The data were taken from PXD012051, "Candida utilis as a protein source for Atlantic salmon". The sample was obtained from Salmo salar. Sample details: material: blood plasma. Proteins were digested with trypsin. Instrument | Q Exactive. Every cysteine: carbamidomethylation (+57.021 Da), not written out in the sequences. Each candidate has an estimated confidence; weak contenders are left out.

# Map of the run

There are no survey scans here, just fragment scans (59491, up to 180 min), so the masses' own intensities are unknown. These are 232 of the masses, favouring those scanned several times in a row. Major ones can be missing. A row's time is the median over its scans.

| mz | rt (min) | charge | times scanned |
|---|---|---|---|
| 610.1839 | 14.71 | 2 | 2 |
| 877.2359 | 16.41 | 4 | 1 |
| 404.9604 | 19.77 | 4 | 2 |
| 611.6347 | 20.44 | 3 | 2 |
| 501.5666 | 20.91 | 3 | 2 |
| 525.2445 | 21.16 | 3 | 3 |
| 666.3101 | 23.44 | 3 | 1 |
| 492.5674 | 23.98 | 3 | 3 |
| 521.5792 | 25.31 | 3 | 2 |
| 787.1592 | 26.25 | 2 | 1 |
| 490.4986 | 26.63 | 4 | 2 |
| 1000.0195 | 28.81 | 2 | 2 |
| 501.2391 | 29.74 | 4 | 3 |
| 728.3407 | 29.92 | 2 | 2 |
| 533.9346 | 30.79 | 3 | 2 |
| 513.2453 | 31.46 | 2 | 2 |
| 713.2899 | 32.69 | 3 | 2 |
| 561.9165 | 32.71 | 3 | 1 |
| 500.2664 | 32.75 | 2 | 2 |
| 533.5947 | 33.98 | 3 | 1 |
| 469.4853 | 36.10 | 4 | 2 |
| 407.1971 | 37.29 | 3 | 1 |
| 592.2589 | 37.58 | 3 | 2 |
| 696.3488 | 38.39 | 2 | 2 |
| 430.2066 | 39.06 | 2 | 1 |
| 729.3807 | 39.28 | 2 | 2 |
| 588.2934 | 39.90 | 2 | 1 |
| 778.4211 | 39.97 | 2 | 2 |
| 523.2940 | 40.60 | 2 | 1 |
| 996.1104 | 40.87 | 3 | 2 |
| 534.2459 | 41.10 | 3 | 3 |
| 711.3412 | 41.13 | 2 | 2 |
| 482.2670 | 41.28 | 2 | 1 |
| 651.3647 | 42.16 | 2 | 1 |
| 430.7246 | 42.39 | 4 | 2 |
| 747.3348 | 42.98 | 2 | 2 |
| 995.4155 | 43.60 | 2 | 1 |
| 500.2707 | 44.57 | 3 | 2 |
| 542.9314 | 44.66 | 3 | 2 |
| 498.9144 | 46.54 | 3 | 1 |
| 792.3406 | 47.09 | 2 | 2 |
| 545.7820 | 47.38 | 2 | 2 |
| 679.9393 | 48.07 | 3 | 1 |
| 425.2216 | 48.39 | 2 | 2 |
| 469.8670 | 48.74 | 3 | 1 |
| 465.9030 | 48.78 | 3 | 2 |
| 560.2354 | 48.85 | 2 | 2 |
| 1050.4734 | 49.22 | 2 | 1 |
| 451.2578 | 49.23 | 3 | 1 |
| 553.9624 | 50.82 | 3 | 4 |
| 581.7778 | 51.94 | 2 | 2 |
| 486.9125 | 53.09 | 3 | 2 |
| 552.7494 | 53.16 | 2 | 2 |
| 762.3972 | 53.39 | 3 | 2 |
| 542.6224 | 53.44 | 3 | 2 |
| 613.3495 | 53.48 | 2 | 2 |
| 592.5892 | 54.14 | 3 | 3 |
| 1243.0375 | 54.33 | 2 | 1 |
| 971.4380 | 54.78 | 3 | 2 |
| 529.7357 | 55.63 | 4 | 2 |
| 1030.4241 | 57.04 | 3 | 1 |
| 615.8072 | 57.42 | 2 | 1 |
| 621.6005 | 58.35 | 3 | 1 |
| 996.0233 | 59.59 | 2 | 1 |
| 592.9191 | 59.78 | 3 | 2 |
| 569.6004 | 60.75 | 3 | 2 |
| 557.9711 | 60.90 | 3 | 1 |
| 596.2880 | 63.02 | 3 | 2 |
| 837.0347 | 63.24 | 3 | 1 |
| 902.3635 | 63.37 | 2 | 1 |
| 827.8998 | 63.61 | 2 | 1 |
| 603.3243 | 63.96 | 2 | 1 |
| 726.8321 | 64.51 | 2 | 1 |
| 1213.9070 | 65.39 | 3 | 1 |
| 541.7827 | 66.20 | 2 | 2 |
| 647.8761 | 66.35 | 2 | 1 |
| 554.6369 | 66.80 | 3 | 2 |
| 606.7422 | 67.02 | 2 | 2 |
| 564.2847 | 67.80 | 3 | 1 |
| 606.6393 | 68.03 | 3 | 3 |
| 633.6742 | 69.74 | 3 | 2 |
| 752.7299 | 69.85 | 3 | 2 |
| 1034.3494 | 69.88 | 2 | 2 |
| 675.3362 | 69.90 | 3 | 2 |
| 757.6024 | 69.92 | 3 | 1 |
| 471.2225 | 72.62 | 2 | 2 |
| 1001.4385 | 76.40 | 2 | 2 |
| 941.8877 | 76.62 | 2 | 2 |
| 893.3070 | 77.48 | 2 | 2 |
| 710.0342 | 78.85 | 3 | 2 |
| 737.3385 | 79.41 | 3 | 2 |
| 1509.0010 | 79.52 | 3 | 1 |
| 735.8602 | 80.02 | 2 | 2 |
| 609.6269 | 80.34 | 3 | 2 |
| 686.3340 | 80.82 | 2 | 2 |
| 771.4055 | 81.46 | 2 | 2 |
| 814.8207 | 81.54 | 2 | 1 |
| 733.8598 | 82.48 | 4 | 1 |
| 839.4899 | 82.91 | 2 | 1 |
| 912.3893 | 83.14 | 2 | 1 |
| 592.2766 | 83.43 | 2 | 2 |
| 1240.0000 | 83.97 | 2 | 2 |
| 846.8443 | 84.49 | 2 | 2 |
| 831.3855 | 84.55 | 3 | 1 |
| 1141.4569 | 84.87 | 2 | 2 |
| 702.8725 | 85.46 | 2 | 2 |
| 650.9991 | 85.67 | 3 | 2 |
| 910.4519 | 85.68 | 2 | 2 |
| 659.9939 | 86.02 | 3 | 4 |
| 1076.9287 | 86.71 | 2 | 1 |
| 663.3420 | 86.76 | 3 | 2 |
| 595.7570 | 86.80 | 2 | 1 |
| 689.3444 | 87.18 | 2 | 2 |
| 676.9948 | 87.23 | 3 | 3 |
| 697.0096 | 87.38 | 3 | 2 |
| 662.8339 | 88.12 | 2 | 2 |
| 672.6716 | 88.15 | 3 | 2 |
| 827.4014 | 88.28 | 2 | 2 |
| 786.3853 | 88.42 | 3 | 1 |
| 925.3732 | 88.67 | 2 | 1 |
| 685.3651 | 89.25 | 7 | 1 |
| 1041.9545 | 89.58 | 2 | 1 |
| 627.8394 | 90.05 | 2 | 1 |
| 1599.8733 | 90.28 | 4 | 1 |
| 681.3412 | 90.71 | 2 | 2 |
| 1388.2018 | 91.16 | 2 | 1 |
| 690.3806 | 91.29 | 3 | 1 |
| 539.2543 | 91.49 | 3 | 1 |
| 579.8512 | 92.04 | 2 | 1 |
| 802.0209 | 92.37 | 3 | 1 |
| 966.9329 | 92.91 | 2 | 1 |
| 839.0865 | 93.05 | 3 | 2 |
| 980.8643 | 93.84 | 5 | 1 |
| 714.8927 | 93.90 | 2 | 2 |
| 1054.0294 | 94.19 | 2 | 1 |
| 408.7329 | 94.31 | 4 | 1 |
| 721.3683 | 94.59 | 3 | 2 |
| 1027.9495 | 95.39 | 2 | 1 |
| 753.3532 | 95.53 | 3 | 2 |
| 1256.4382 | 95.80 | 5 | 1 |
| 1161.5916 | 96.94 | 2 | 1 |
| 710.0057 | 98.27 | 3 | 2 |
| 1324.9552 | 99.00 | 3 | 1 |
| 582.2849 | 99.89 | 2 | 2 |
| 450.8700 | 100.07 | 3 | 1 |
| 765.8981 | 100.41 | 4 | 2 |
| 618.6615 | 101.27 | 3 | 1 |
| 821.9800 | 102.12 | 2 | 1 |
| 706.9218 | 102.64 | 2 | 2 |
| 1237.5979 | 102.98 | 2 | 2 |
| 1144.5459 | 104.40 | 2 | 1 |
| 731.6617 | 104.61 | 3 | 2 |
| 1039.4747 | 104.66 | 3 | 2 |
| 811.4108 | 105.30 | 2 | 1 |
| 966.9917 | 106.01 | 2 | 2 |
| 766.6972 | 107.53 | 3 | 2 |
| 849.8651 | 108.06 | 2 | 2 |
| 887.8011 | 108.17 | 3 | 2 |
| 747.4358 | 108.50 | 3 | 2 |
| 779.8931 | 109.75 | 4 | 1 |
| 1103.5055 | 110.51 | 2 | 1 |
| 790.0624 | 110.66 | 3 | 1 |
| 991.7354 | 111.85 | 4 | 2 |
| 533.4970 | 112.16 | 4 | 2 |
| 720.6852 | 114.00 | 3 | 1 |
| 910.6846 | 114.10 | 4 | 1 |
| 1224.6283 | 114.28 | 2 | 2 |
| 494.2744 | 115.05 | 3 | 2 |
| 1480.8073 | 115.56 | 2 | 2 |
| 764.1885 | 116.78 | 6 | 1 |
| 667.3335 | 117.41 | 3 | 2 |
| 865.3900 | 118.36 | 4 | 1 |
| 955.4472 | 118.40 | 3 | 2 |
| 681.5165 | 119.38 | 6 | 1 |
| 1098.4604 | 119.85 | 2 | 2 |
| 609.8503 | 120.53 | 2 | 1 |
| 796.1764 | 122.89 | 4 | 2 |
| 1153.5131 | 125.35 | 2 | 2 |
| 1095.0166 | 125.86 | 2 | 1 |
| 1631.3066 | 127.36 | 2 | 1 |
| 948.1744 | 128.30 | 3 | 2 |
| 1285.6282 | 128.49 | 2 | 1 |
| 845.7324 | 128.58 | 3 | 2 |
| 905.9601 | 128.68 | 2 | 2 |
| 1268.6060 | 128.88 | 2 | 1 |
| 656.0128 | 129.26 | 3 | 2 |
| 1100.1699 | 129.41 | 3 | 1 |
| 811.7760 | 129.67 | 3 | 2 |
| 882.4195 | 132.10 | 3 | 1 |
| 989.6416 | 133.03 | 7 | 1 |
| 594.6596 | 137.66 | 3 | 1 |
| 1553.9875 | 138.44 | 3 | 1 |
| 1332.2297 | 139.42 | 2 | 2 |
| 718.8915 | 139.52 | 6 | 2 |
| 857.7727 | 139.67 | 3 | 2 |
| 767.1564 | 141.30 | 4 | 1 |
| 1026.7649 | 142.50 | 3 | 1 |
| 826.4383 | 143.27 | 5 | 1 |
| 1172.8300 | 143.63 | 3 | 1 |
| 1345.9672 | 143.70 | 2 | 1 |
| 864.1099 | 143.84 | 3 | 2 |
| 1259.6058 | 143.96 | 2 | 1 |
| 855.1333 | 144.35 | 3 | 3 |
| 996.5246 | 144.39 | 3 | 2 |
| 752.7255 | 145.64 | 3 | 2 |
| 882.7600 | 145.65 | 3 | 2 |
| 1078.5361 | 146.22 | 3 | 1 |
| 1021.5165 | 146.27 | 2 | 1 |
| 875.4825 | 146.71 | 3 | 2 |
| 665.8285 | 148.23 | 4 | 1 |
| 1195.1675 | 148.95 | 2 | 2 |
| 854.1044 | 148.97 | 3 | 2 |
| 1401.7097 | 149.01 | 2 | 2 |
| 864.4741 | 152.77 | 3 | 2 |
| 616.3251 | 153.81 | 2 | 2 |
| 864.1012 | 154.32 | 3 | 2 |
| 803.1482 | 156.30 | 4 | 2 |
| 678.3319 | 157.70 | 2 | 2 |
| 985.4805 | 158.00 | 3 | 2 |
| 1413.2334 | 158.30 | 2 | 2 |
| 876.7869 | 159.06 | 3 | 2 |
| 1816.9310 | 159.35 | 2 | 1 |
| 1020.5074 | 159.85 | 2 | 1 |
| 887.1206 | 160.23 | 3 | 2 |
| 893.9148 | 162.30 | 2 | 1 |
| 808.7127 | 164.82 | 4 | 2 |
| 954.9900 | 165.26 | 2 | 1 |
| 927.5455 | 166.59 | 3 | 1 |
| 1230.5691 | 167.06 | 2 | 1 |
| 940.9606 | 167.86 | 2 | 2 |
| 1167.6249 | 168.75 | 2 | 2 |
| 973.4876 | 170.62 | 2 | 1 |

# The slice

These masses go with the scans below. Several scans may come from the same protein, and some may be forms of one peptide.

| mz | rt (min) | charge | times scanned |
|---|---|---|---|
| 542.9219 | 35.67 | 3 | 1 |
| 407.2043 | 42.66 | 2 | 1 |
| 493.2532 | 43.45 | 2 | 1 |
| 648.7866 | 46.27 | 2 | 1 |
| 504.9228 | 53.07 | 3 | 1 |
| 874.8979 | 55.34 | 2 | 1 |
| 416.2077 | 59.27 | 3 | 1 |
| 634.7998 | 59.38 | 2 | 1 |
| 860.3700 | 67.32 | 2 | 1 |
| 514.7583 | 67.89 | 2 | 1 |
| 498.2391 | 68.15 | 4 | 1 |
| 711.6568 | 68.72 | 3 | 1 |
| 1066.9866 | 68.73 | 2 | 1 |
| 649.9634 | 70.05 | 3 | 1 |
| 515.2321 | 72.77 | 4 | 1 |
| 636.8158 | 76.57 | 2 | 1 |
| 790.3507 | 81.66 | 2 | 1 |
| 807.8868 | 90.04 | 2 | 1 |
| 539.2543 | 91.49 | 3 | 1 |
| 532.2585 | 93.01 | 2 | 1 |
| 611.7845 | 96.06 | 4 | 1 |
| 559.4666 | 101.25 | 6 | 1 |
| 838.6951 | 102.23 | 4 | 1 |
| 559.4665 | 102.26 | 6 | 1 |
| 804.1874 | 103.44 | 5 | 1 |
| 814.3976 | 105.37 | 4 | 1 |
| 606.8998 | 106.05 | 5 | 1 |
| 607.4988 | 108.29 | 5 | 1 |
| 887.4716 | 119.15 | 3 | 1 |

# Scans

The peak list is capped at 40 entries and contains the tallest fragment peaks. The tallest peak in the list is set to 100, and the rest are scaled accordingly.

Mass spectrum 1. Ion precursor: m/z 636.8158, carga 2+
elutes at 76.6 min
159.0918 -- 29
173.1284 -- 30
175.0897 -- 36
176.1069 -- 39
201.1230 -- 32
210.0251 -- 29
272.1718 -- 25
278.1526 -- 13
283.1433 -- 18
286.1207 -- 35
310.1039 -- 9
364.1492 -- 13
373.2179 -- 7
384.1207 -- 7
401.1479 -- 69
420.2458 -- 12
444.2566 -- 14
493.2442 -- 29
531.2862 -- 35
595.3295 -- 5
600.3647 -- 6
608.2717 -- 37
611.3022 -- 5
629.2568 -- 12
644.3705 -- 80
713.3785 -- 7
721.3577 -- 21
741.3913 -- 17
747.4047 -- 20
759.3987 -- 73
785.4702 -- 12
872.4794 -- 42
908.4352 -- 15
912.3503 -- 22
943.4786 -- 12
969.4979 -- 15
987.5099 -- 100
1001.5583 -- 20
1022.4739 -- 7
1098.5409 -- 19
Identified fragments: y(2) (272.17); y(3) (373.22); y(4) (444.26); y(5) (531.29); y(6) (644.37); y(7) (759.40); y(8) (872.48); y(9) (987.51); b(2) (286.12); b(3) (401.15); b(5) (629.26); y(7)-18 (741.39); y(9)-18 (969.50); y(10)-17 (1098.54); b(3)-17 (384.12); int. LS-28 (173.13); int. LS (201.12)
Candidates, best first:
- [Delta:H(2)C(2)]-MQDIDLSATPR [0.85]
- something else [0.15]

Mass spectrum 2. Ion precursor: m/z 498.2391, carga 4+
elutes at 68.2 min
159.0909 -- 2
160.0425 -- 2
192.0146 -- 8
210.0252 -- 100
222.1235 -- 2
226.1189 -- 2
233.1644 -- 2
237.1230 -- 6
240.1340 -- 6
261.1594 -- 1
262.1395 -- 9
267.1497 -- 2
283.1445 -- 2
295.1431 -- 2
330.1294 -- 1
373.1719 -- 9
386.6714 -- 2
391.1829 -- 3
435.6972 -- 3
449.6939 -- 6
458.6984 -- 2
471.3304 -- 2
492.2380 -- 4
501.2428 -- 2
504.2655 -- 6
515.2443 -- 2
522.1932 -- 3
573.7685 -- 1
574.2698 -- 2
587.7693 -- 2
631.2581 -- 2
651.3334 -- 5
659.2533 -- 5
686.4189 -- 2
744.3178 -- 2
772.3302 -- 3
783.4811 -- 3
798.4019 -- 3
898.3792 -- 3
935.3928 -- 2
Identified fragments: y(2) (262.14); y(3) (391.18); y(4) (504.27); y(5) (651.33); y(6) (798.40); b(8)^2+ (458.70); b(9)^2+ (515.24); y(3)-18 (373.17); b(2)-18 (240.13); b(8)-18 (898.38); b(8)-18^2+ (449.69); b(10)-18^2+ (587.77); int. PGDHD (522.19); int. PGDHDH (659.25)
Candidates, best first:
- EKPGDHDHIYFFLEDK [0.90]

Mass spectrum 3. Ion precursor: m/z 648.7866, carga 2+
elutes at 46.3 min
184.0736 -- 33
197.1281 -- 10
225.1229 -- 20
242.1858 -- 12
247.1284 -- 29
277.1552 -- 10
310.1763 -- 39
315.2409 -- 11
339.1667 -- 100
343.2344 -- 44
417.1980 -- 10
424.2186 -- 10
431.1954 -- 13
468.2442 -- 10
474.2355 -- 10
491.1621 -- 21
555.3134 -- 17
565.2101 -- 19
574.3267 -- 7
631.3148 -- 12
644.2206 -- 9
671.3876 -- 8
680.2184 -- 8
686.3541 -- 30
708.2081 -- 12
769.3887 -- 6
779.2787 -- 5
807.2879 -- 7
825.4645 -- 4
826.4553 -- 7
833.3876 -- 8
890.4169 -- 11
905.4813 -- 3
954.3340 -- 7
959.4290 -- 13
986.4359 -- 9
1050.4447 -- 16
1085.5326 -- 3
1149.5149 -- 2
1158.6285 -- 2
Identified fragments: y(2) (247.13); y(8) (954.33); b(2) (242.19); b(3) (343.23); b(5) (555.31); b(6) (686.35); b(7) (833.39); b(7)^2+ (417.20); b(8) (890.42); b(9) (1050.44); b(10) (1149.51); b(7)-64 (769.39); a(3) (315.24); int. PDMM[Oxidation] (491.16)
Candidates, best first:
- KITPDMM[Oxidation]GCVE [0.98]

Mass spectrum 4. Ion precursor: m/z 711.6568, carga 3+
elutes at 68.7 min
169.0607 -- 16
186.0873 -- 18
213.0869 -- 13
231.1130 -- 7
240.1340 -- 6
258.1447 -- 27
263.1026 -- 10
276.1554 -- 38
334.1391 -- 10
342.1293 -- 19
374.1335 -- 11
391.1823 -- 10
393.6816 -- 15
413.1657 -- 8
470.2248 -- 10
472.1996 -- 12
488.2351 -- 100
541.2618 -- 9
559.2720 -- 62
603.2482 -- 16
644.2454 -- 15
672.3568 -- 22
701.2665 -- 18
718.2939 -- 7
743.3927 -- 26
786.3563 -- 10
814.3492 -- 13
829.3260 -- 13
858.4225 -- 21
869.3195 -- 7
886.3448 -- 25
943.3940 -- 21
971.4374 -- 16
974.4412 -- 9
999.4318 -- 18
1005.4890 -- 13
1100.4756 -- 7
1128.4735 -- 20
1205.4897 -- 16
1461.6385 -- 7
Identified fragments: y(2) (276.16); y(3) (391.18); y(4) (488.24); y(5) (559.27); y(6) (672.36); y(7) (743.39); y(8) (858.42); y(9) (1005.49); y(17)^2+ (974.44); b(2) (186.09); b(7) (829.33); b(8) (886.34); b(9) (999.43); b(10) (1128.47); y(2)-18 (258.14); y(4)-18 (470.22); y(5)-18 (541.26); b(2)-17 (169.06); b(8)-17 (869.32); a(9) (971.44); a(10) (1100.48); int. PD (213.09); int. FD (263.10); int. FDA (334.14); int. PDE (342.13); int. APDE (413.17); int. PDRCD (644.25); int. PDRCDG (701.27)
Candidates, best first:
- ANPDRCDGIEFDAIAPDEK [0.99]

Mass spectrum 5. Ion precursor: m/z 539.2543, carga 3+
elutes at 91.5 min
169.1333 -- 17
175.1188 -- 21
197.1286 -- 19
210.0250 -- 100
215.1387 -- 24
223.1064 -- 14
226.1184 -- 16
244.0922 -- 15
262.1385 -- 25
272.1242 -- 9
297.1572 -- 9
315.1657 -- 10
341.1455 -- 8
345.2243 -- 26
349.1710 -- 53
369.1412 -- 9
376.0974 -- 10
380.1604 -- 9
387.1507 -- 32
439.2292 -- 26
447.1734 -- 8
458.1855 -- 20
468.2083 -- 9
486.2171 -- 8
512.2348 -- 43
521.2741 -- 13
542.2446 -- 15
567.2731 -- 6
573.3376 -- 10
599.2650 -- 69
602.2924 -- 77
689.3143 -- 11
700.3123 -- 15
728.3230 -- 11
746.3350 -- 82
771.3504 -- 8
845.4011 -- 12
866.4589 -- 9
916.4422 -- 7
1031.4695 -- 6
Identified fragments: y(2) (262.14); y(3) (349.17); y(4) (512.23); y(5) (599.27); y(6) (746.34); y(7) (845.40); y(8) (916.44); y(9) (1031.47); b(5) (486.22); b(7) (700.31); b(8) (771.35); y(6)-18 (728.32); b(5)-18 (468.21); b(6)-18 (567.27); a(2) (215.14); int. AN[Deamidated]G (244.09); int. N[Deamidated]GV (272.12); int. N[Deamidated]GVD (387.15)
Candidates, best first:
- ELAN[Deamidated]GVDAVFSYSDK [0.90]

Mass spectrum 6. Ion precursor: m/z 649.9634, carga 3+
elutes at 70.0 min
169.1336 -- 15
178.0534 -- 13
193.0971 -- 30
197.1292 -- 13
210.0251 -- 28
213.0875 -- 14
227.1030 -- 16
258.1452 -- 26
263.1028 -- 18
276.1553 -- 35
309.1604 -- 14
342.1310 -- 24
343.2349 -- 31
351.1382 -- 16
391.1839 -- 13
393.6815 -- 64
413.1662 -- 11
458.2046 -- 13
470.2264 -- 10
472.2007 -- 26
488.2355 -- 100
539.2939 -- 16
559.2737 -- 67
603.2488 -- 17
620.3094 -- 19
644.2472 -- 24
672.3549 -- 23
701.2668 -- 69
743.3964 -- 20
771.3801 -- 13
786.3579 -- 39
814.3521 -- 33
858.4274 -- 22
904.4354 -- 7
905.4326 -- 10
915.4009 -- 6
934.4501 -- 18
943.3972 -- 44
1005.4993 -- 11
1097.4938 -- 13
Relative to scan 4, the neutral mass is about 185.08 Da lighter. Recurring here: scan 4's y(2), y(3), y(4), y(5), y(6), y(7), y(8) and y(9). Moved by the same mass: scan 4's b(7) to 644.25 (b(5) here), b(8) to 701.27 (b(6) here), b(9) to 814.35 (b(7) here), b(10) to 943.40 (b(8) here).
Identified fragments: y(2) (276.16); y(3) (391.18); y(4) (488.24); y(5) (559.27); y(6) (672.35); y(7) (743.40); y(8) (858.43); y(9) (1005.50); b(2) (213.09); b(5) (644.25); b(6) (701.27); b(6)^2+ (351.14); b(7) (814.35); b(8) (943.40); b(8)^2+ (472.20); b(10)^2+ (603.25); y(2)-18 (258.15); y(4)-18 (470.23); b(6)-18^2+ (342.13); a(7) (786.36); a(8) (915.40); int. FD (263.10); int. APDE (413.17)
Candidates, best first:
- PDRCDGIEFDAIAPDEK [0.99]

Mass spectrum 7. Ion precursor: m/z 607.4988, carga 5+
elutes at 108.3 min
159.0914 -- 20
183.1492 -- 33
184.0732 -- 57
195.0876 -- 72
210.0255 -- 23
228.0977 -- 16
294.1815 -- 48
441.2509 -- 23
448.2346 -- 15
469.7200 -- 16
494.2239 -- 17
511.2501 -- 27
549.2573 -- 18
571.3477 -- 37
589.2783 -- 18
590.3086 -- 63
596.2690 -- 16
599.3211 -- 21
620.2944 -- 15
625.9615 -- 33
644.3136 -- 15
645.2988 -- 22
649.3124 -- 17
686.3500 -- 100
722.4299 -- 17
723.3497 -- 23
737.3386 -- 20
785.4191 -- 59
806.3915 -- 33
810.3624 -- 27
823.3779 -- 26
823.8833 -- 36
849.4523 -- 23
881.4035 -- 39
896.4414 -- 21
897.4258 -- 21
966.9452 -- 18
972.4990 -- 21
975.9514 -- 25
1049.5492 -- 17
Identified fragments: y(2) (294.18); y(3) (441.25); y(5) (599.32); y(6) (686.35); y(7) (785.42); b(2) (195.09); b(6) (737.34); b(11)^2+ (644.31); b(14)^2+ (823.38); b(14)^3+ (549.26); b(17)^2+ (975.95); y(8)-17 (896.44); y(8)-18^2+ (448.23); b(17)-18^2+ (966.95); immonium W (159.09); b(14)^2+ M+1 (823.88)
Candidates, best first:
- GHTFFFKGDHLWN[Deamidated]GFTGPAQVSSAFFK via the M+2 peak [0.90]

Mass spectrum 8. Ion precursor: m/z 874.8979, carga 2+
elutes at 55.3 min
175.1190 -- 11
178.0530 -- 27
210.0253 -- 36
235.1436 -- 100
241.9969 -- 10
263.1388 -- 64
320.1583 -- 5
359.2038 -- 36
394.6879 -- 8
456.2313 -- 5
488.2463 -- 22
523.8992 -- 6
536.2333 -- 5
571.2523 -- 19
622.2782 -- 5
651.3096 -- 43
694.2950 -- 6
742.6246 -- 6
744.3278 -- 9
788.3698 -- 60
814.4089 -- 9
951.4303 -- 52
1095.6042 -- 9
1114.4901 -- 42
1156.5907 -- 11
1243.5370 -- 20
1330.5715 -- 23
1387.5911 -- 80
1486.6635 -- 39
Identified fragments: y(1) (175.12); y(3) (359.20); y(4) (488.25); y(5) (651.31); y(6) (788.37); y(7) (951.43); y(8) (1114.49); y(9) (1243.54); y(9)^2+ (622.28); y(10) (1330.57); y(11) (1387.59); y(11)^2+ (694.30); y(12) (1486.66); b(2) (263.14); a(2) (235.14); int. YVG (320.16)
Candidates, best first:
- VYVGSEYYHYESPR [0.99]

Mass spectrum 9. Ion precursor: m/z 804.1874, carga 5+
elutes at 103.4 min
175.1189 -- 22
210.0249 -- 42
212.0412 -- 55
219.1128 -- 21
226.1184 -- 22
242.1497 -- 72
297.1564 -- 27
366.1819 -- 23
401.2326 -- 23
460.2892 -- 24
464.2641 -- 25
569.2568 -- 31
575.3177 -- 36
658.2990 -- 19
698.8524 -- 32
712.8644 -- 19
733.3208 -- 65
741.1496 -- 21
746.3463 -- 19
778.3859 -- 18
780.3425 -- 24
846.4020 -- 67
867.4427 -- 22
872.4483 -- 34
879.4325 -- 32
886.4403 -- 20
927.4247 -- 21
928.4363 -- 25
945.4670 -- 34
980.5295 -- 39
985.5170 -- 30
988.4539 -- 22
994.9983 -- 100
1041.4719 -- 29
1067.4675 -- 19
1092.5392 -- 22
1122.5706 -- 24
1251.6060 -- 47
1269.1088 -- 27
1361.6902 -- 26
Identified fragments: y(1) (175.12); y(4) (464.26); y(8) (872.45); y(9) (985.52); y(10) (1122.57); y(12)^2+ (698.85); y(25)^3+ (945.47); b(7) (780.34); b(8) (927.42); b(10)-18 (1067.47); b(18)-17^2+ (928.44); int. GPA (226.12); int. PAQ (297.16); int. AFF (366.18)
Candidates, best first:
- GDHLWNGFTGPAQVSSAFFKELDDHHHLGHVDAAFR via the M+1 peak [0.90]

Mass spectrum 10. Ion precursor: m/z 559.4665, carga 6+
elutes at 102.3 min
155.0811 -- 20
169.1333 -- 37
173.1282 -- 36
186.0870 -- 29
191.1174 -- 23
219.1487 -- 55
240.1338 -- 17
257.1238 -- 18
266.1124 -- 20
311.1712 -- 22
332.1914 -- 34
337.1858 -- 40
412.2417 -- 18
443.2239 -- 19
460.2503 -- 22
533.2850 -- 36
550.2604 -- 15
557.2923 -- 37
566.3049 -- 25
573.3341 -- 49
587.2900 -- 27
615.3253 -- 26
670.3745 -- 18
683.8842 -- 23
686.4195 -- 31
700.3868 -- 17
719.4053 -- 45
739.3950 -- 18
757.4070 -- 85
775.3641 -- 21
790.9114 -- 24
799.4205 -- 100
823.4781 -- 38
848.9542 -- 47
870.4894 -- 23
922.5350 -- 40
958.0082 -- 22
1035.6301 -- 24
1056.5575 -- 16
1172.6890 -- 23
Identified fragments: y(3) (332.19); y(4) (460.25); y(5) (573.33); y(6) (686.42); y(7) (823.48); y(7)^2+ (412.24); y(8) (922.54); y(9) (1035.63); y(10) (1172.69); y(12)^2+ (683.88); y(13)^2+ (719.41); y(14)^2+ (799.42); y(14)^3+ (533.29); y(15)^2+ (848.95); y(15)^3+ (566.30); y(16)^3+ (615.33); y(17)^2+ (958.01); b(6) (700.39); b(7) (757.41); b(8) (870.49); b(10) (1056.56); y(4)-17 (443.22); y(14)-17^2+ (790.91); b(7)-18 (739.40); a(2) (173.13); int. GP (155.08); int. NA (186.09); int. NAA (257.12); int. PVN (311.17)
Candidates, best first:
- SLKEELGIEGPVNAAFVCAGHHIVHIIQGQK [0.99]

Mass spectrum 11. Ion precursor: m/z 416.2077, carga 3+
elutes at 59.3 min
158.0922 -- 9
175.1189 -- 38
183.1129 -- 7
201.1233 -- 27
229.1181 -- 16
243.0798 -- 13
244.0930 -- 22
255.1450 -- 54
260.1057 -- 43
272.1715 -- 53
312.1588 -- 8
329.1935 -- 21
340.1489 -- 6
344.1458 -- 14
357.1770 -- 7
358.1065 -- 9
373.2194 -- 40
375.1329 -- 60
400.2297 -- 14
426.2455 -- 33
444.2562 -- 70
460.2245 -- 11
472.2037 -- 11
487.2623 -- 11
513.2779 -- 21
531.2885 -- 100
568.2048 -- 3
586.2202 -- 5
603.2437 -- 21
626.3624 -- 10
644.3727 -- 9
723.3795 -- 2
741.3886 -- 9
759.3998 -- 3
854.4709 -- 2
Compared with scan 1, the neutral mass is about 26.02 Da lighter. The peaks in common include scan 1's y(2), y(3), y(4), y(5), y(6) and y(7). Shifted by that mass: scan 1's b(2) to 260.11, b(3) to 375.13, b(5) to 603.24.
Identified fragments: y(1) (175.12); y(2) (272.17); y(3) (373.22); y(4) (444.26); y(5) (531.29); y(6) (644.37); y(7) (759.40); b(2) (260.11); b(3) (375.13); b(5) (603.24); y(1)-17 (158.09); y(2)-17 (255.15); y(4)-18 (426.25); y(5)-18 (513.28); y(6)-18 (626.36); y(7)-18 (741.39); y(8)-18 (854.47); b(2)-17 (243.08); b(3)-17 (358.11); b(5)-17 (586.22); int. LS-18 (183.11); int. LS (201.12); int. DI (229.12); int. QD (244.09); int. DID (344.15); int. QDI (357.18); int. QDID (472.20)
Candidates, best first:
- MQDIDLSATPR [0.99]

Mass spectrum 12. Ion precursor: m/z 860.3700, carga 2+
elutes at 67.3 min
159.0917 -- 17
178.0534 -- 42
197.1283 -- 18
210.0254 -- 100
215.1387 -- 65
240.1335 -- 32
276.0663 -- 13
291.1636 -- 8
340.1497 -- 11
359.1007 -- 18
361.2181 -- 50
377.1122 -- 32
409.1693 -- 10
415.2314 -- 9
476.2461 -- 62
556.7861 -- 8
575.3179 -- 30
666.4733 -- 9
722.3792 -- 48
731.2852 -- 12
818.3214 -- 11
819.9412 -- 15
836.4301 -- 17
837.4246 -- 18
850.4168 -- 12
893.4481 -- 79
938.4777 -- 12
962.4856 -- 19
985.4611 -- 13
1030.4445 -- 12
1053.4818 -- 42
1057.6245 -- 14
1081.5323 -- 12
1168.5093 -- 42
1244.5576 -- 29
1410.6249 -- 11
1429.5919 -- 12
Identified fragments: y(3) (291.16); y(7) (731.29); y(10) (1030.44); y(12) (1244.56); b(3) (377.11); b(13) (1429.59); b(3)-18 (359.10)
Candidates, best first:
- CSEVTLDAITSDDSGK with a sodium ion in place of a proton (+21.982 Da) (unlocalised) [0.40]
- something else [0.60]

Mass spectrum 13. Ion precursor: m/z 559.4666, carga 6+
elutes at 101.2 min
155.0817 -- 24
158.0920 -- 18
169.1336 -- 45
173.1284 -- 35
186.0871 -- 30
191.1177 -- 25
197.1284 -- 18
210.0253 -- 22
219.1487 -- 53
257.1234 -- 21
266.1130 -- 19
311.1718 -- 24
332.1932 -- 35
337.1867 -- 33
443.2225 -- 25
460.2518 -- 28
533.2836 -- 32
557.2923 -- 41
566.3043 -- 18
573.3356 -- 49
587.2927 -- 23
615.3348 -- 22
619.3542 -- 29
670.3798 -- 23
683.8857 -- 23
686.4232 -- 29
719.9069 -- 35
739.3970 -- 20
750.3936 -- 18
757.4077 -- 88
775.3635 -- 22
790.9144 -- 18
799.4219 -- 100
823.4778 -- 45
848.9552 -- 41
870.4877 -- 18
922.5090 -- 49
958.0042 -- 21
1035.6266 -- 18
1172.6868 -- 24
Same precursor as scan 10. The peaks in common include that scan's y(9), y(10), y(12)^2+, y(14)^2+, y(14)^3+, y(15)^2+, y(15)^3+ and y(16)^3+.
Identified fragments: y(3) (332.19); y(4) (460.25); y(5) (573.34); y(6) (686.42); y(7) (823.48); y(9) (1035.63); y(10) (1172.69); y(12)^2+ (683.89); y(14)^2+ (799.42); y(14)^3+ (533.28); y(15)^2+ (848.96); y(15)^3+ (566.30); y(16)^3+ (615.33); b(5) (587.29); b(7) (757.41); b(8) (870.49); y(4)-17 (443.22); y(14)-17^2+ (790.91); b(7)-18 (739.40); a(2) (173.13); int. GP (155.08); int. NA-28 (158.09); int. PV-28 (169.13); int. NA (186.09); int. PV (197.13); int. NAA (257.12); int. PVN (311.17)
Candidates, best first:
- SLKEELGIEGPVNAAFVCAGHHIVHIIQGQK [0.99]

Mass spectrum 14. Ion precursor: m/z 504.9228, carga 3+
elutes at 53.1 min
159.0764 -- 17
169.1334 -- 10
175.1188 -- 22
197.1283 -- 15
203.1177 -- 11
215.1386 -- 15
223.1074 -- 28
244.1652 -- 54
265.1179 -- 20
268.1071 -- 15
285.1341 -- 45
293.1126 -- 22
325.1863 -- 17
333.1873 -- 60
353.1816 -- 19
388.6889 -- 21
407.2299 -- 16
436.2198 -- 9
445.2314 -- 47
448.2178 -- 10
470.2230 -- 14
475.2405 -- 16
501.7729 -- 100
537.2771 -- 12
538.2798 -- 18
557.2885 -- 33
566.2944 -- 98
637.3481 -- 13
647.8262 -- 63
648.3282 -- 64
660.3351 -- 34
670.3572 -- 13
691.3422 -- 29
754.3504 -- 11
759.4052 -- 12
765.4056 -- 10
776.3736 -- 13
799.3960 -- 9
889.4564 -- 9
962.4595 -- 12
Identified fragments: y(2) (244.17); y(3) (407.23); y(6) (660.34); y(7) (759.41); y(11)^2+ (566.29); b(2) (285.13); b(7) (754.35); y(8)-17^2+ (436.22); y(11)-18^2+ (557.29); int. VN[Ammonia-loss]GV (353.18); int. PVSGE (470.22)
Candidates, best first:
- FHPVSGEVN[Ammonia-loss]GVYPK [0.40]
- something else [0.60]

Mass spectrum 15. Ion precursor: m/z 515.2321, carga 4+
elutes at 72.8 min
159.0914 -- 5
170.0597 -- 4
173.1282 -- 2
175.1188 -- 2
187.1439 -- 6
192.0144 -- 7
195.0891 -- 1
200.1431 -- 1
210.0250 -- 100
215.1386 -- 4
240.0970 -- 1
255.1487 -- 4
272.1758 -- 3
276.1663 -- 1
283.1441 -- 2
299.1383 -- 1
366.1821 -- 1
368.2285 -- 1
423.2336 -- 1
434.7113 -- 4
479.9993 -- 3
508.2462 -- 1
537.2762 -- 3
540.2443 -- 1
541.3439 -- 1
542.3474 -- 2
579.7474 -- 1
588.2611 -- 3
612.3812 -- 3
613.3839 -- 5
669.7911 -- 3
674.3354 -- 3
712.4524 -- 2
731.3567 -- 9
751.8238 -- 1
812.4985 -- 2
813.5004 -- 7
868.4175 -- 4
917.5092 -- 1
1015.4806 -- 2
Identified fragments: y(1) (175.12); y(2) (276.17); y(3) (423.23); y(4) (537.28); y(5) (674.34); y(6) (731.36); y(6)^2+ (366.18); y(7) (868.42); y(7)^2+ (434.71); y(8) (1015.48); y(8)^2+ (508.25); y(9)^2+ (588.26); y(10)^2+ (669.79); y(9)-17^2+ (579.75); b(4)-17 (540.24); a(2) (272.18); immonium W (159.09)
Candidates, best first:
- WLEQYYCFHGHNFTR [0.99]

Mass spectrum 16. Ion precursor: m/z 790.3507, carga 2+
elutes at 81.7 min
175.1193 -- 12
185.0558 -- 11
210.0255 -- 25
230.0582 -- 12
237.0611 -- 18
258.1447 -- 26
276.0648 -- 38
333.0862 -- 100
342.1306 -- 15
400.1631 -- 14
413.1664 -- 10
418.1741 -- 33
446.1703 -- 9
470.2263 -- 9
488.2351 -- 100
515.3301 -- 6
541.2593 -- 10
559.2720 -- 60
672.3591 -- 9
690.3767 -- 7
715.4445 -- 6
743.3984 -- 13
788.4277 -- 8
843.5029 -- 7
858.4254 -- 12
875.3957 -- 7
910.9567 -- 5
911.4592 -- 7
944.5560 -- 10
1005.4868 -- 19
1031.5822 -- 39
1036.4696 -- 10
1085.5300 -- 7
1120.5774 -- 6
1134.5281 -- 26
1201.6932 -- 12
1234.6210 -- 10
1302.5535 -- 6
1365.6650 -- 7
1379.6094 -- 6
Relative to scan 6, this peptide measures about 368.18 Da lighter. The peaks in common include that scan's y(4), y(5), y(6), y(7), y(8) and y(9). Shifted by that mass: that scan's b(5) to 276.06 (b(2) here), b(6) to 333.09 (b(3) here), b(7) to 446.17 (b(4) here).
Identified fragments: y(4) (488.24); y(5) (559.27); y(6) (672.36); y(7) (743.40); y(8) (858.43); y(9) (1005.49); y(10) (1134.53); b(2) (276.06); b(3) (333.09); b(4) (446.17); y(2)-18 (258.14); y(4)-18 (470.23); y(5)-18 (541.26); a(4) (418.17); int. PDE (342.13); int. APDE (413.17)
Candidates, best first:
- CDGIEFDAIAPDEK [0.99]

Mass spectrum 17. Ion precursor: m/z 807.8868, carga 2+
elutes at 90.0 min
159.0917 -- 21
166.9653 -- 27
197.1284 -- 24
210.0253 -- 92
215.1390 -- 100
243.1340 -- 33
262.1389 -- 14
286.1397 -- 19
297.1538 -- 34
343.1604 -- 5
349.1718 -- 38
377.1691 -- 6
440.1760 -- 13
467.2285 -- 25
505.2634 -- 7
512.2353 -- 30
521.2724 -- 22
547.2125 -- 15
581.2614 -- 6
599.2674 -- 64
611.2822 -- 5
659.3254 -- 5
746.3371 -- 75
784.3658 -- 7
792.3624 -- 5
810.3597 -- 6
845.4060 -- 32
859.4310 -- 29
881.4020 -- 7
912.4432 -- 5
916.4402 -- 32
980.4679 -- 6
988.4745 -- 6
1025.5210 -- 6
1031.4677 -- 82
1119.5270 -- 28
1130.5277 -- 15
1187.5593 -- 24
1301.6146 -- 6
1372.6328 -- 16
Compared with scan 5, the neutral mass is about 0.98 Da lighter. Shared peaks include scan 5's y(2), y(3), y(4), y(5), y(6), y(7), y(8) and y(9).
Identified fragments: y(2) (262.14); y(3) (349.17); y(4) (512.24); y(5) (599.27); y(6) (746.34); y(7) (845.41); y(8) (916.44); y(9) (1031.47); y(10) (1130.53); y(11) (1187.56); y(13) (1372.63); b(2) (243.13); y(5)-18 (581.26); b(5)-18 (467.23); a(2) (215.14); int. VDA (286.14); int. GVDA (343.16)
Candidates, best first:
- ELANGVDAVFSYSDK [0.99]

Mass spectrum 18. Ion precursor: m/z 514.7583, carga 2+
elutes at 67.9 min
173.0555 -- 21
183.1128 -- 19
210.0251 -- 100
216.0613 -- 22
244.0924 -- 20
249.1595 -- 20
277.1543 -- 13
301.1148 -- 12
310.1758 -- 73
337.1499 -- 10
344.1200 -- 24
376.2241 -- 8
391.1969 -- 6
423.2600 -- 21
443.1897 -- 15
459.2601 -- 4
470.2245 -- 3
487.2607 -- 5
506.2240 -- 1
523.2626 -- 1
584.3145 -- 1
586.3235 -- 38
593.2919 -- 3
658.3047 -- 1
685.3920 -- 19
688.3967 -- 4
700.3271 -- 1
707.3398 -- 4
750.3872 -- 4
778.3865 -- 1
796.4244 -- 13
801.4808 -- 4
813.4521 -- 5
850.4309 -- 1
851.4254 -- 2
Identified fragments: y(2) (310.18); y(3) (423.26); y(4) (586.32); y(5) (685.39); y(6) (813.45); b(2) (216.06); b(3) (344.12); b(4) (443.19); y(6)-17 (796.42); int. DQ (244.09); int. YI-28 (249.16); int. YI (277.15); int. VYI (376.22); int. QVY (391.20); int. DQVY (506.22)
Candidates, best first:
- [Carbamyl]-GDQVYIYK [0.90]

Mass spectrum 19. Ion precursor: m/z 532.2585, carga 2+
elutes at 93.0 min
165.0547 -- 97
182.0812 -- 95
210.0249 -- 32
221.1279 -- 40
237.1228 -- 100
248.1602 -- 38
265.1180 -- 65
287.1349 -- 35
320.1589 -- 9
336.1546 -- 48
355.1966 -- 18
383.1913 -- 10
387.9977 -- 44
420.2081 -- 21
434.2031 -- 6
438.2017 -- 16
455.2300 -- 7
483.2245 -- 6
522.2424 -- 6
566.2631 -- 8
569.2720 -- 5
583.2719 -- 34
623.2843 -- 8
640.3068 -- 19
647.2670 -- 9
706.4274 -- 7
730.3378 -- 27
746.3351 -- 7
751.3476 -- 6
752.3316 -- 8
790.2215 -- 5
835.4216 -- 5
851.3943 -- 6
Identified fragments: y(1) (182.08); b(2) (265.12); b(3) (336.15); b(4) (483.22); b(5)-18 (566.26); b(6)-18 (623.28); b(7)-18 (751.35); b(7)-17 (752.33); a(2) (237.12); a(4) (455.23); int. TGQ (287.13); int. AFT (320.16); int. FTGQ (434.20)
Candidates, best first:
- TYAFTGQIY [0.98]

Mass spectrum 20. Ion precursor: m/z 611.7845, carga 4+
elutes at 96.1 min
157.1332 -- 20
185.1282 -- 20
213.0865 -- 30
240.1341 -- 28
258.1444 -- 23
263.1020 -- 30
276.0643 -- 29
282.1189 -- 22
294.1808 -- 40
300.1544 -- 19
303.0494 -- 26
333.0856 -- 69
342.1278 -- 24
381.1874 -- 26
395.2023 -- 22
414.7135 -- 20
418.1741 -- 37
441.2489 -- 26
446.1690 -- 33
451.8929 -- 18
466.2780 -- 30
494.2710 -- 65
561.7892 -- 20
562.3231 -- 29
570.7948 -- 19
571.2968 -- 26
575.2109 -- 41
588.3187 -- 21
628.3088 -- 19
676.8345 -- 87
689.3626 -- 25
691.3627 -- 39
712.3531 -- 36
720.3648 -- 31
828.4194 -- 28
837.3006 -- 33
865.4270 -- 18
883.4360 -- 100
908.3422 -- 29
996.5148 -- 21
Against scan 16, this peptide measures about 864.42 Da heavier. Shared peaks include that scan's b(2), b(3) and b(4).
Identified fragments: y(2) (294.18); y(3) (441.25); y(4) (588.32); y(5) (689.36); y(7) (883.44); y(9)^2+ (570.79); y(10)^2+ (628.31); y(11)^2+ (676.83); y(12)^2+ (712.35); b(2) (276.06); b(3) (333.09); b(4) (446.17); b(5) (575.21); b(7) (837.30); b(8) (908.34); y(7)-18 (865.43); y(9)-18^2+ (561.79); a(4) (418.17); int. AI-28 (157.13); int. AI (185.13); int. PD (213.09); int. EK-18 (240.13); int. EK (258.14); int. FD (263.10); int. GIE (300.15); int. PDE (342.13); y(9)^2+ M+1 (571.30)
Candidates, best first:
- CDGIEFDAIAPDEKGHTFFFK [0.99]
Likely also present: VGSHIPEYLLSGLEMHTSLYHESGLSAK (5+, m/z 611.91): b(4) (381.19); b(5) (494.27); y(7) (691.36); b(7) (720.36); y(8) (828.42); b(9) (996.51)

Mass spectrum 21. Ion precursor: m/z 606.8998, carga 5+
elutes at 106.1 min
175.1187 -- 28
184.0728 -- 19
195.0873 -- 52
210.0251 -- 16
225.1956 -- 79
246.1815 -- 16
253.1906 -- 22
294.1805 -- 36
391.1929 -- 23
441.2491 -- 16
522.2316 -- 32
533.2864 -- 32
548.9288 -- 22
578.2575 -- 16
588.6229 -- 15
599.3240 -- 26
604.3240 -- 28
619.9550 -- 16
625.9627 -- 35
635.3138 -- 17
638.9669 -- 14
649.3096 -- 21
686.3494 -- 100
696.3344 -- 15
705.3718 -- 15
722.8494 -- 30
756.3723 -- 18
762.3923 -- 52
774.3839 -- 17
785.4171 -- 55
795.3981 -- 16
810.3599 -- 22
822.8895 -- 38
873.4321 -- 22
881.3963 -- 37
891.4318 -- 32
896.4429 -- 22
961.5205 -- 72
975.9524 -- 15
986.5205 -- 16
Identified fragments: y(2) (294.18); y(3) (441.25); y(5) (599.32); y(6) (686.35); y(7) (785.42); b(2) (195.09); b(14)^2+ (822.89); b(14)^3+ (548.93); y(8)-17 (896.44); b(11)-18^2+ (635.31)
Candidates, best first:
- GHTFFFKGDHLWNGFTGPAQVSSAFFK [0.90]
Likely also present: GATDINAAVLEGTAMLNR (3+, m/z 606.31): y(1) (175.12); y(4) (533.29); y(5) (604.32); y(6) (705.37); y(7) (762.39); y(8) (891.43)

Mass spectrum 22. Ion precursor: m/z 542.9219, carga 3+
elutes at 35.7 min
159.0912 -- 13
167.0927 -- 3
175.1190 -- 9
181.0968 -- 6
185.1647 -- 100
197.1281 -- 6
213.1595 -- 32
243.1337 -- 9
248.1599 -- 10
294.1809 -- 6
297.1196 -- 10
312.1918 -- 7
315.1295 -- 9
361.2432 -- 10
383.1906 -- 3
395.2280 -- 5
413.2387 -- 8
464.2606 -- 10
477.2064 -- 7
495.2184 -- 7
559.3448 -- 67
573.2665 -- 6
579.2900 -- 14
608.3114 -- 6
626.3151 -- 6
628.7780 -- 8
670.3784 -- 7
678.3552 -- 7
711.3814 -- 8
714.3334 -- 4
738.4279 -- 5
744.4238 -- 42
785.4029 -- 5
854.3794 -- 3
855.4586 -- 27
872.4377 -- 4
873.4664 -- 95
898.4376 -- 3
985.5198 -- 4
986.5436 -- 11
Identified fragments: y(1) (175.12); y(4) (464.26); y(5) (579.29); y(6) (678.36); y(8) (872.44); y(9) (985.52)
Candidates, best first:
- DDHHHLGHVDAAFR [0.90]

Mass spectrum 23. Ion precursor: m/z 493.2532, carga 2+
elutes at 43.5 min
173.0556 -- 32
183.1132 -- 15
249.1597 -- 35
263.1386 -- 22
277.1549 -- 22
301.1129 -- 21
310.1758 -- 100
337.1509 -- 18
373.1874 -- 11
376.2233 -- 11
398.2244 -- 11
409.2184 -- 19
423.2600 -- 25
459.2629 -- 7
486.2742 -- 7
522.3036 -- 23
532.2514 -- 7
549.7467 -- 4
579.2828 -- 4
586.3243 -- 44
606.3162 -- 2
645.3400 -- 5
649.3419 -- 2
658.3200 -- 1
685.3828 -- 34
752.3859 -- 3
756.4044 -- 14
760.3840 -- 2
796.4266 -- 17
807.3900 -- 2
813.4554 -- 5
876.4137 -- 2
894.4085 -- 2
Against scan 18, this peptide measures about 43.01 Da lighter. Shared peaks include that scan's y(2), y(3), y(4), y(5) and y(6). Moved by the same mass: scan 18's b(2) to 173.06, b(3) to 301.11.
Identified fragments: y(2) (310.18); y(3) (423.26); y(4) (586.32); y(5) (685.38); y(6) (813.46); b(2) (173.06); b(3) (301.11); y(6)-17 (796.43); b(6)-18 (658.32); int. YI-28 (249.16); int. VY (263.14); int. YI (277.15); int. VYI (376.22)
Candidates, best first:
- GDQVYIYK [0.99]

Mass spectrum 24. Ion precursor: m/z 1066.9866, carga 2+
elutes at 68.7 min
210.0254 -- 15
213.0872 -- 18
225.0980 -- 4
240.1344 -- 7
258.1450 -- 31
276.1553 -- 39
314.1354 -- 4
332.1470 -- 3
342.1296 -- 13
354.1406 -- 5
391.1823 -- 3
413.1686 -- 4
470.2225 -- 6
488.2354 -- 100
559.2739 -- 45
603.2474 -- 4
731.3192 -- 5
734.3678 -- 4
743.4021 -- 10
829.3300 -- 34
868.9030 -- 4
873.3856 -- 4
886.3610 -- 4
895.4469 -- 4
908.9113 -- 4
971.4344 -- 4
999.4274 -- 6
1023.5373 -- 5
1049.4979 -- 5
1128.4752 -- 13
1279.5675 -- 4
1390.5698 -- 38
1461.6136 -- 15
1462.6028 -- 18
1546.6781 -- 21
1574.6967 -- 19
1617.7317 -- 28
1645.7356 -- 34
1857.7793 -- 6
Same neutral mass as scan 4, at another charge and at about the same time. The peaks in common include that scan's b(8), b(9), b(10), y(2), y(3), y(4), y(5) and y(7).
Identified fragments: y(2) (276.16); y(3) (391.18); y(4) (488.24); y(5) (559.27); y(7) (743.40); b(7) (829.33); b(8) (886.36); b(9) (999.43); b(10) (1128.48); b(12) (1390.57); b(13) (1461.61); b(13)^2+ (731.32); b(14) (1574.70); b(15) (1645.74); y(2)-18 (258.15); y(4)-18 (470.22); a(9) (971.43); a(15) (1617.73); int. PD (213.09); int. PDE (342.13); int. APDE (413.17)
Candidates, best first:
- ANPDRCDGIEFDAIAPDEK [0.99]

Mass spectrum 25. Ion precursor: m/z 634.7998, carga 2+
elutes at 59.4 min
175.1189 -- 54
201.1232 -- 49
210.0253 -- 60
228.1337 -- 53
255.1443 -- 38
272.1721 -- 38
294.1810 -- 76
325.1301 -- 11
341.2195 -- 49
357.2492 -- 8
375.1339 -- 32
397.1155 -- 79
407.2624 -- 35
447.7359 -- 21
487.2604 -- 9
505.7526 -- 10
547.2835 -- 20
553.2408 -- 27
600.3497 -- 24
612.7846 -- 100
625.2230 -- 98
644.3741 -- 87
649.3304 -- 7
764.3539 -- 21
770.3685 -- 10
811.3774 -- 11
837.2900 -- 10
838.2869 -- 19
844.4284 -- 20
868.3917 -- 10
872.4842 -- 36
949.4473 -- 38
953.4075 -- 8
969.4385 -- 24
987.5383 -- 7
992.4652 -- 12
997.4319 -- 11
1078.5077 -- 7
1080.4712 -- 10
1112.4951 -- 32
Identified fragments: y(1) (175.12); y(2) (272.17); y(6) (644.37); y(8) (872.48); b(3) (397.12); b(5) (625.22); b(9) (997.43); y(2)-17 (255.14); y(9)-17 (992.47); a(9) (969.44)
Candidates, best first:
- MQDIDLSATPR and a sodium ion in place of a proton (+21.982 Da), position not fixed by the fragments [0.40]
- something else [0.60]

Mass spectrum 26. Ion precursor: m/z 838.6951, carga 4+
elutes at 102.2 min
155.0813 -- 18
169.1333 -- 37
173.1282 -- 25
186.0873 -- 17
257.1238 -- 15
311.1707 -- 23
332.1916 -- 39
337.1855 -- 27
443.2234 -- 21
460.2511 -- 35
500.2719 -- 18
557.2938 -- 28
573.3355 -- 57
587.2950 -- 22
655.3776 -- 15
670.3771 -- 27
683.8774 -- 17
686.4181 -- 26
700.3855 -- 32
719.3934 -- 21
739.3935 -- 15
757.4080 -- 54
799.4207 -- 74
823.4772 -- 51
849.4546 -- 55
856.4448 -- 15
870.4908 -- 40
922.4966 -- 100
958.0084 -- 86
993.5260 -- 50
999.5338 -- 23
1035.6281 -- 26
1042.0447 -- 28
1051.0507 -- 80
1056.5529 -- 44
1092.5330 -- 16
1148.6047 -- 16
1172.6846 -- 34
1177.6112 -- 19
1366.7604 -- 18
Same neutral mass as scan 10, at another charge and at about the same time. The peaks in common include that scan's y(4), y(5), y(6), y(7), y(9), y(10), y(14)^2+ and y(17)^2+.
Identified fragments: y(3) (332.19); y(4) (460.25); y(5) (573.34); y(6) (686.42); y(7) (823.48); y(9) (1035.63); y(10) (1172.68); y(11)^2+ (655.38); y(12) (1366.76); y(14)^2+ (799.42); y(16)^2+ (922.50); y(17)^2+ (958.01); y(18)^2+ (993.53); y(21)^2+ (1148.60); b(6) (700.39); b(7) (757.41); b(8) (870.49); b(9) (999.53); b(9)^2+ (500.27); b(10) (1056.55); y(4)-17 (443.22); y(19)-17^2+ (1042.04); b(7)-18 (739.39); a(2) (173.13); int. GP (155.08); int. NA (186.09); int. NAA (257.12); int. PVN (311.17)
Candidates, best first:
- SLKEELGIEGPVNAAFVCAGHHIVHIIQGQK [0.99]

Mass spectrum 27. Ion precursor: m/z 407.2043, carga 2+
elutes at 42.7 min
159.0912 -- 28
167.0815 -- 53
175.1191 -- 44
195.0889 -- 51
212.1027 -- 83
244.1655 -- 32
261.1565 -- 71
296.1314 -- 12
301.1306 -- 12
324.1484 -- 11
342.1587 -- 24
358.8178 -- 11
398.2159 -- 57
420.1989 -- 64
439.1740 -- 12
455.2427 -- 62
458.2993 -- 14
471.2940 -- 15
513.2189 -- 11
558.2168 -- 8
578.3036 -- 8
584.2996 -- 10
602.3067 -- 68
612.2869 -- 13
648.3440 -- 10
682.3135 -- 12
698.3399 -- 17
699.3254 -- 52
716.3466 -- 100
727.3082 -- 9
Identified fragments: y(3) (261.16); y(4) (398.22); y(5) (455.24); y(6) (602.31); y(7) (716.35); b(2) (212.10); y(7)-17 (699.33); int. GH (195.09); int. FGH (342.16)
Candidates, best first:
- PNFGHGGK [0.99]

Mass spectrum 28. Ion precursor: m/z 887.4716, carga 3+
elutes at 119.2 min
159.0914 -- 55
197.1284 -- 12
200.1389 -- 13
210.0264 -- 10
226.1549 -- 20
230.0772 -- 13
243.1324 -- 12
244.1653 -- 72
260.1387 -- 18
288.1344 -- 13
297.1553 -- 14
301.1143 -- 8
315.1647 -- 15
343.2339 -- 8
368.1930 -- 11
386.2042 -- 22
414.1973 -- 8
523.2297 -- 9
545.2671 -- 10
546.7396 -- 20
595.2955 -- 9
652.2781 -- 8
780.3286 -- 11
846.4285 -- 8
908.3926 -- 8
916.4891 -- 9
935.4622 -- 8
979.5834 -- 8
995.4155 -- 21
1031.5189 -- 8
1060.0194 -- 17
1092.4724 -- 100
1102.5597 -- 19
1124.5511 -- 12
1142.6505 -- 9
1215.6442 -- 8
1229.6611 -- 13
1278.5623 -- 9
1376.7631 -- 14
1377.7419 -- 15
Identified fragments: y(8) (979.58); y(9) (1142.65); y(10) (1229.66); y(11) (1376.76); b(2) (288.13); b(4) (545.27); a(2) (260.14); immonium W (159.09)
Candidates, best first:
- TWKELANGVDAVFSYSDKIYIIK [0.90]

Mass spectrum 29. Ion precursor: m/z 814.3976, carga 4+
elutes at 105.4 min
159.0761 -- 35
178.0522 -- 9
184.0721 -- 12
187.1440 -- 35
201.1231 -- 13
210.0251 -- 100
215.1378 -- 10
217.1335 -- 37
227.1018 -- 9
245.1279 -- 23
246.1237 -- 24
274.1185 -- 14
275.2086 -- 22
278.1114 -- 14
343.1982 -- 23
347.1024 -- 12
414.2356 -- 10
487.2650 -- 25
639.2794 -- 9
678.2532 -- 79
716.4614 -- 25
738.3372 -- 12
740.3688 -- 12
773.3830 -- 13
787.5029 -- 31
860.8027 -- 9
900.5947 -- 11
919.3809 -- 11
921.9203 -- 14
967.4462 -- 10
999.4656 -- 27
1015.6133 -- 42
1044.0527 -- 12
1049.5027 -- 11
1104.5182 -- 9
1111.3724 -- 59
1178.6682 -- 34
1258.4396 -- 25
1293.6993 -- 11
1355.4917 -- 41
Identified fragments: y(2) (275.21); y(6) (716.46); y(7) (787.50); y(8) (900.59); y(9) (1015.61); y(10) (1178.67); b(3) (347.10); a(2) (159.08); int. TQL (343.20); int. IATQ (414.24)
Candidates, best first:
- GECNSDSVLFFKGEEVYNYDIATQLVKK via the M+1 peak [0.45]
- GECNSDSVLFFKGEEVYN[Deamidated]YDIATQLVKK [0.35]
- GECN[Deamidated]SDSVLFFKGEEVYNYDIATQLVKK [0.05]
Deamidation and a 13C precursor both add about 1 Da.

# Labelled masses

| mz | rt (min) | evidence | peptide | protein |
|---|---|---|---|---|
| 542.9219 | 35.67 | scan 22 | DDHHHLGHVDAAFR | hpxb |
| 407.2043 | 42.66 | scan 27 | PNFGHGGK | hpxb |
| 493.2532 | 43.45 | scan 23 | GDQVYIYK | hpxb |
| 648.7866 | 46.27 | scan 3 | KITPDMM[Oxidation]GCVE | hpxb |
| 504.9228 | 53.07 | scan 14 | FHPVSGEVN[Ammonia-loss]GVYPK (only a guess) | hpxb, if the peptide is right |
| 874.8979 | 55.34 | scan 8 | VYVGSEYYHYESPR | hpxb |
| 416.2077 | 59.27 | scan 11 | MQDIDLSATPR | hpxb |
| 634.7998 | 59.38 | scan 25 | MQDIDLSATPR and a sodium ion in place of a proton (+21.982 Da), position not fixed by the fragments (only a guess) | hpxb, if the peptide is right |
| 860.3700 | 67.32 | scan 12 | CSEVTLDAITSDDSGK and a sodium ion in place of a proton (+21.982 Da), position not fixed by the fragments (only a guess) | hpxb, if the peptide is right |
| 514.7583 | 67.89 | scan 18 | [Carbamyl]-GDQVYIYK | hpxb |
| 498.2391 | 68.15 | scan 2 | EKPGDHDHIYFFLEDK | hpxb |
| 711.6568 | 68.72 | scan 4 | ANPDRCDGIEFDAIAPDEK | hpxb |
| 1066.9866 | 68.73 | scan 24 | ANPDRCDGIEFDAIAPDEK | hpxb |
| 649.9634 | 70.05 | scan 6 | PDRCDGIEFDAIAPDEK | hpxb |
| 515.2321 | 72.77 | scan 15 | WLEQYYCFHGHNFTR | hpxb |
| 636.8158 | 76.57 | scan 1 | [Delta:H(2)C(2)]-MQDIDLSATPR | hpxb |
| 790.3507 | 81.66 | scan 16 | CDGIEFDAIAPDEK | hpxb |
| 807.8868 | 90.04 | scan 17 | ELANGVDAVFSYSDK | hpxb |
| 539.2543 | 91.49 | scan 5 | ELAN[Deamidated]GVDAVFSYSDK | hpxb |
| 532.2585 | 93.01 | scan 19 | TYAFTGQIY | hpxb |
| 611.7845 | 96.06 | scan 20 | CDGIEFDAIAPDEKGHTFFFK | hpxb |
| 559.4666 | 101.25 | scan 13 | SLKEELGIEGPVNAAFVCAGHHIVHIIQGQK | hpxb |
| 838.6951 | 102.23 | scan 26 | SLKEELGIEGPVNAAFVCAGHHIVHIIQGQK | hpxb |
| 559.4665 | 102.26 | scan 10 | SLKEELGIEGPVNAAFVCAGHHIVHIIQGQK | hpxb |
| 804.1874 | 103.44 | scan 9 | GDHLWNGFTGPAQVSSAFFKELDDHHHLGHVDAAFR via the M+1 peak | hpxb |
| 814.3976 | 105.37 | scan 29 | GECNSDSVLFFKGEEVYNYDIATQLVKK via the M+1 peak (uncertain) | hpxb |
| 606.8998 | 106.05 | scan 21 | GHTFFFKGDHLWNGFTGPAQVSSAFFK | hpxb |
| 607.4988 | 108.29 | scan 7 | GHTFFFKGDHLWN[Deamidated]GFTGPAQVSSAFFK via the M+2 peak | hpxb |
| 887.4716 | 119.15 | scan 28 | TWKELANGVDAVFSYSDKIYIIK | hpxb |

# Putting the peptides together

- Scans 1, 2, 3, 4, 5, 6, 7, 8, 9, 10, 11, 13, 15, 16, 17, 18, 19, 20, 21, 22, 23, 24, 26, 27, 28 and 29: 19 peptides of Hemopexin (hpxb, A0A1S3MVQ2). These scans cover residues 43-104, 109-124, 161-188, 203-217, 241-248, 268-276, 294-324, 338-379, 404-417 and 430-440 of its 440 residues. Scans 12, 14 and 25 may belong here too.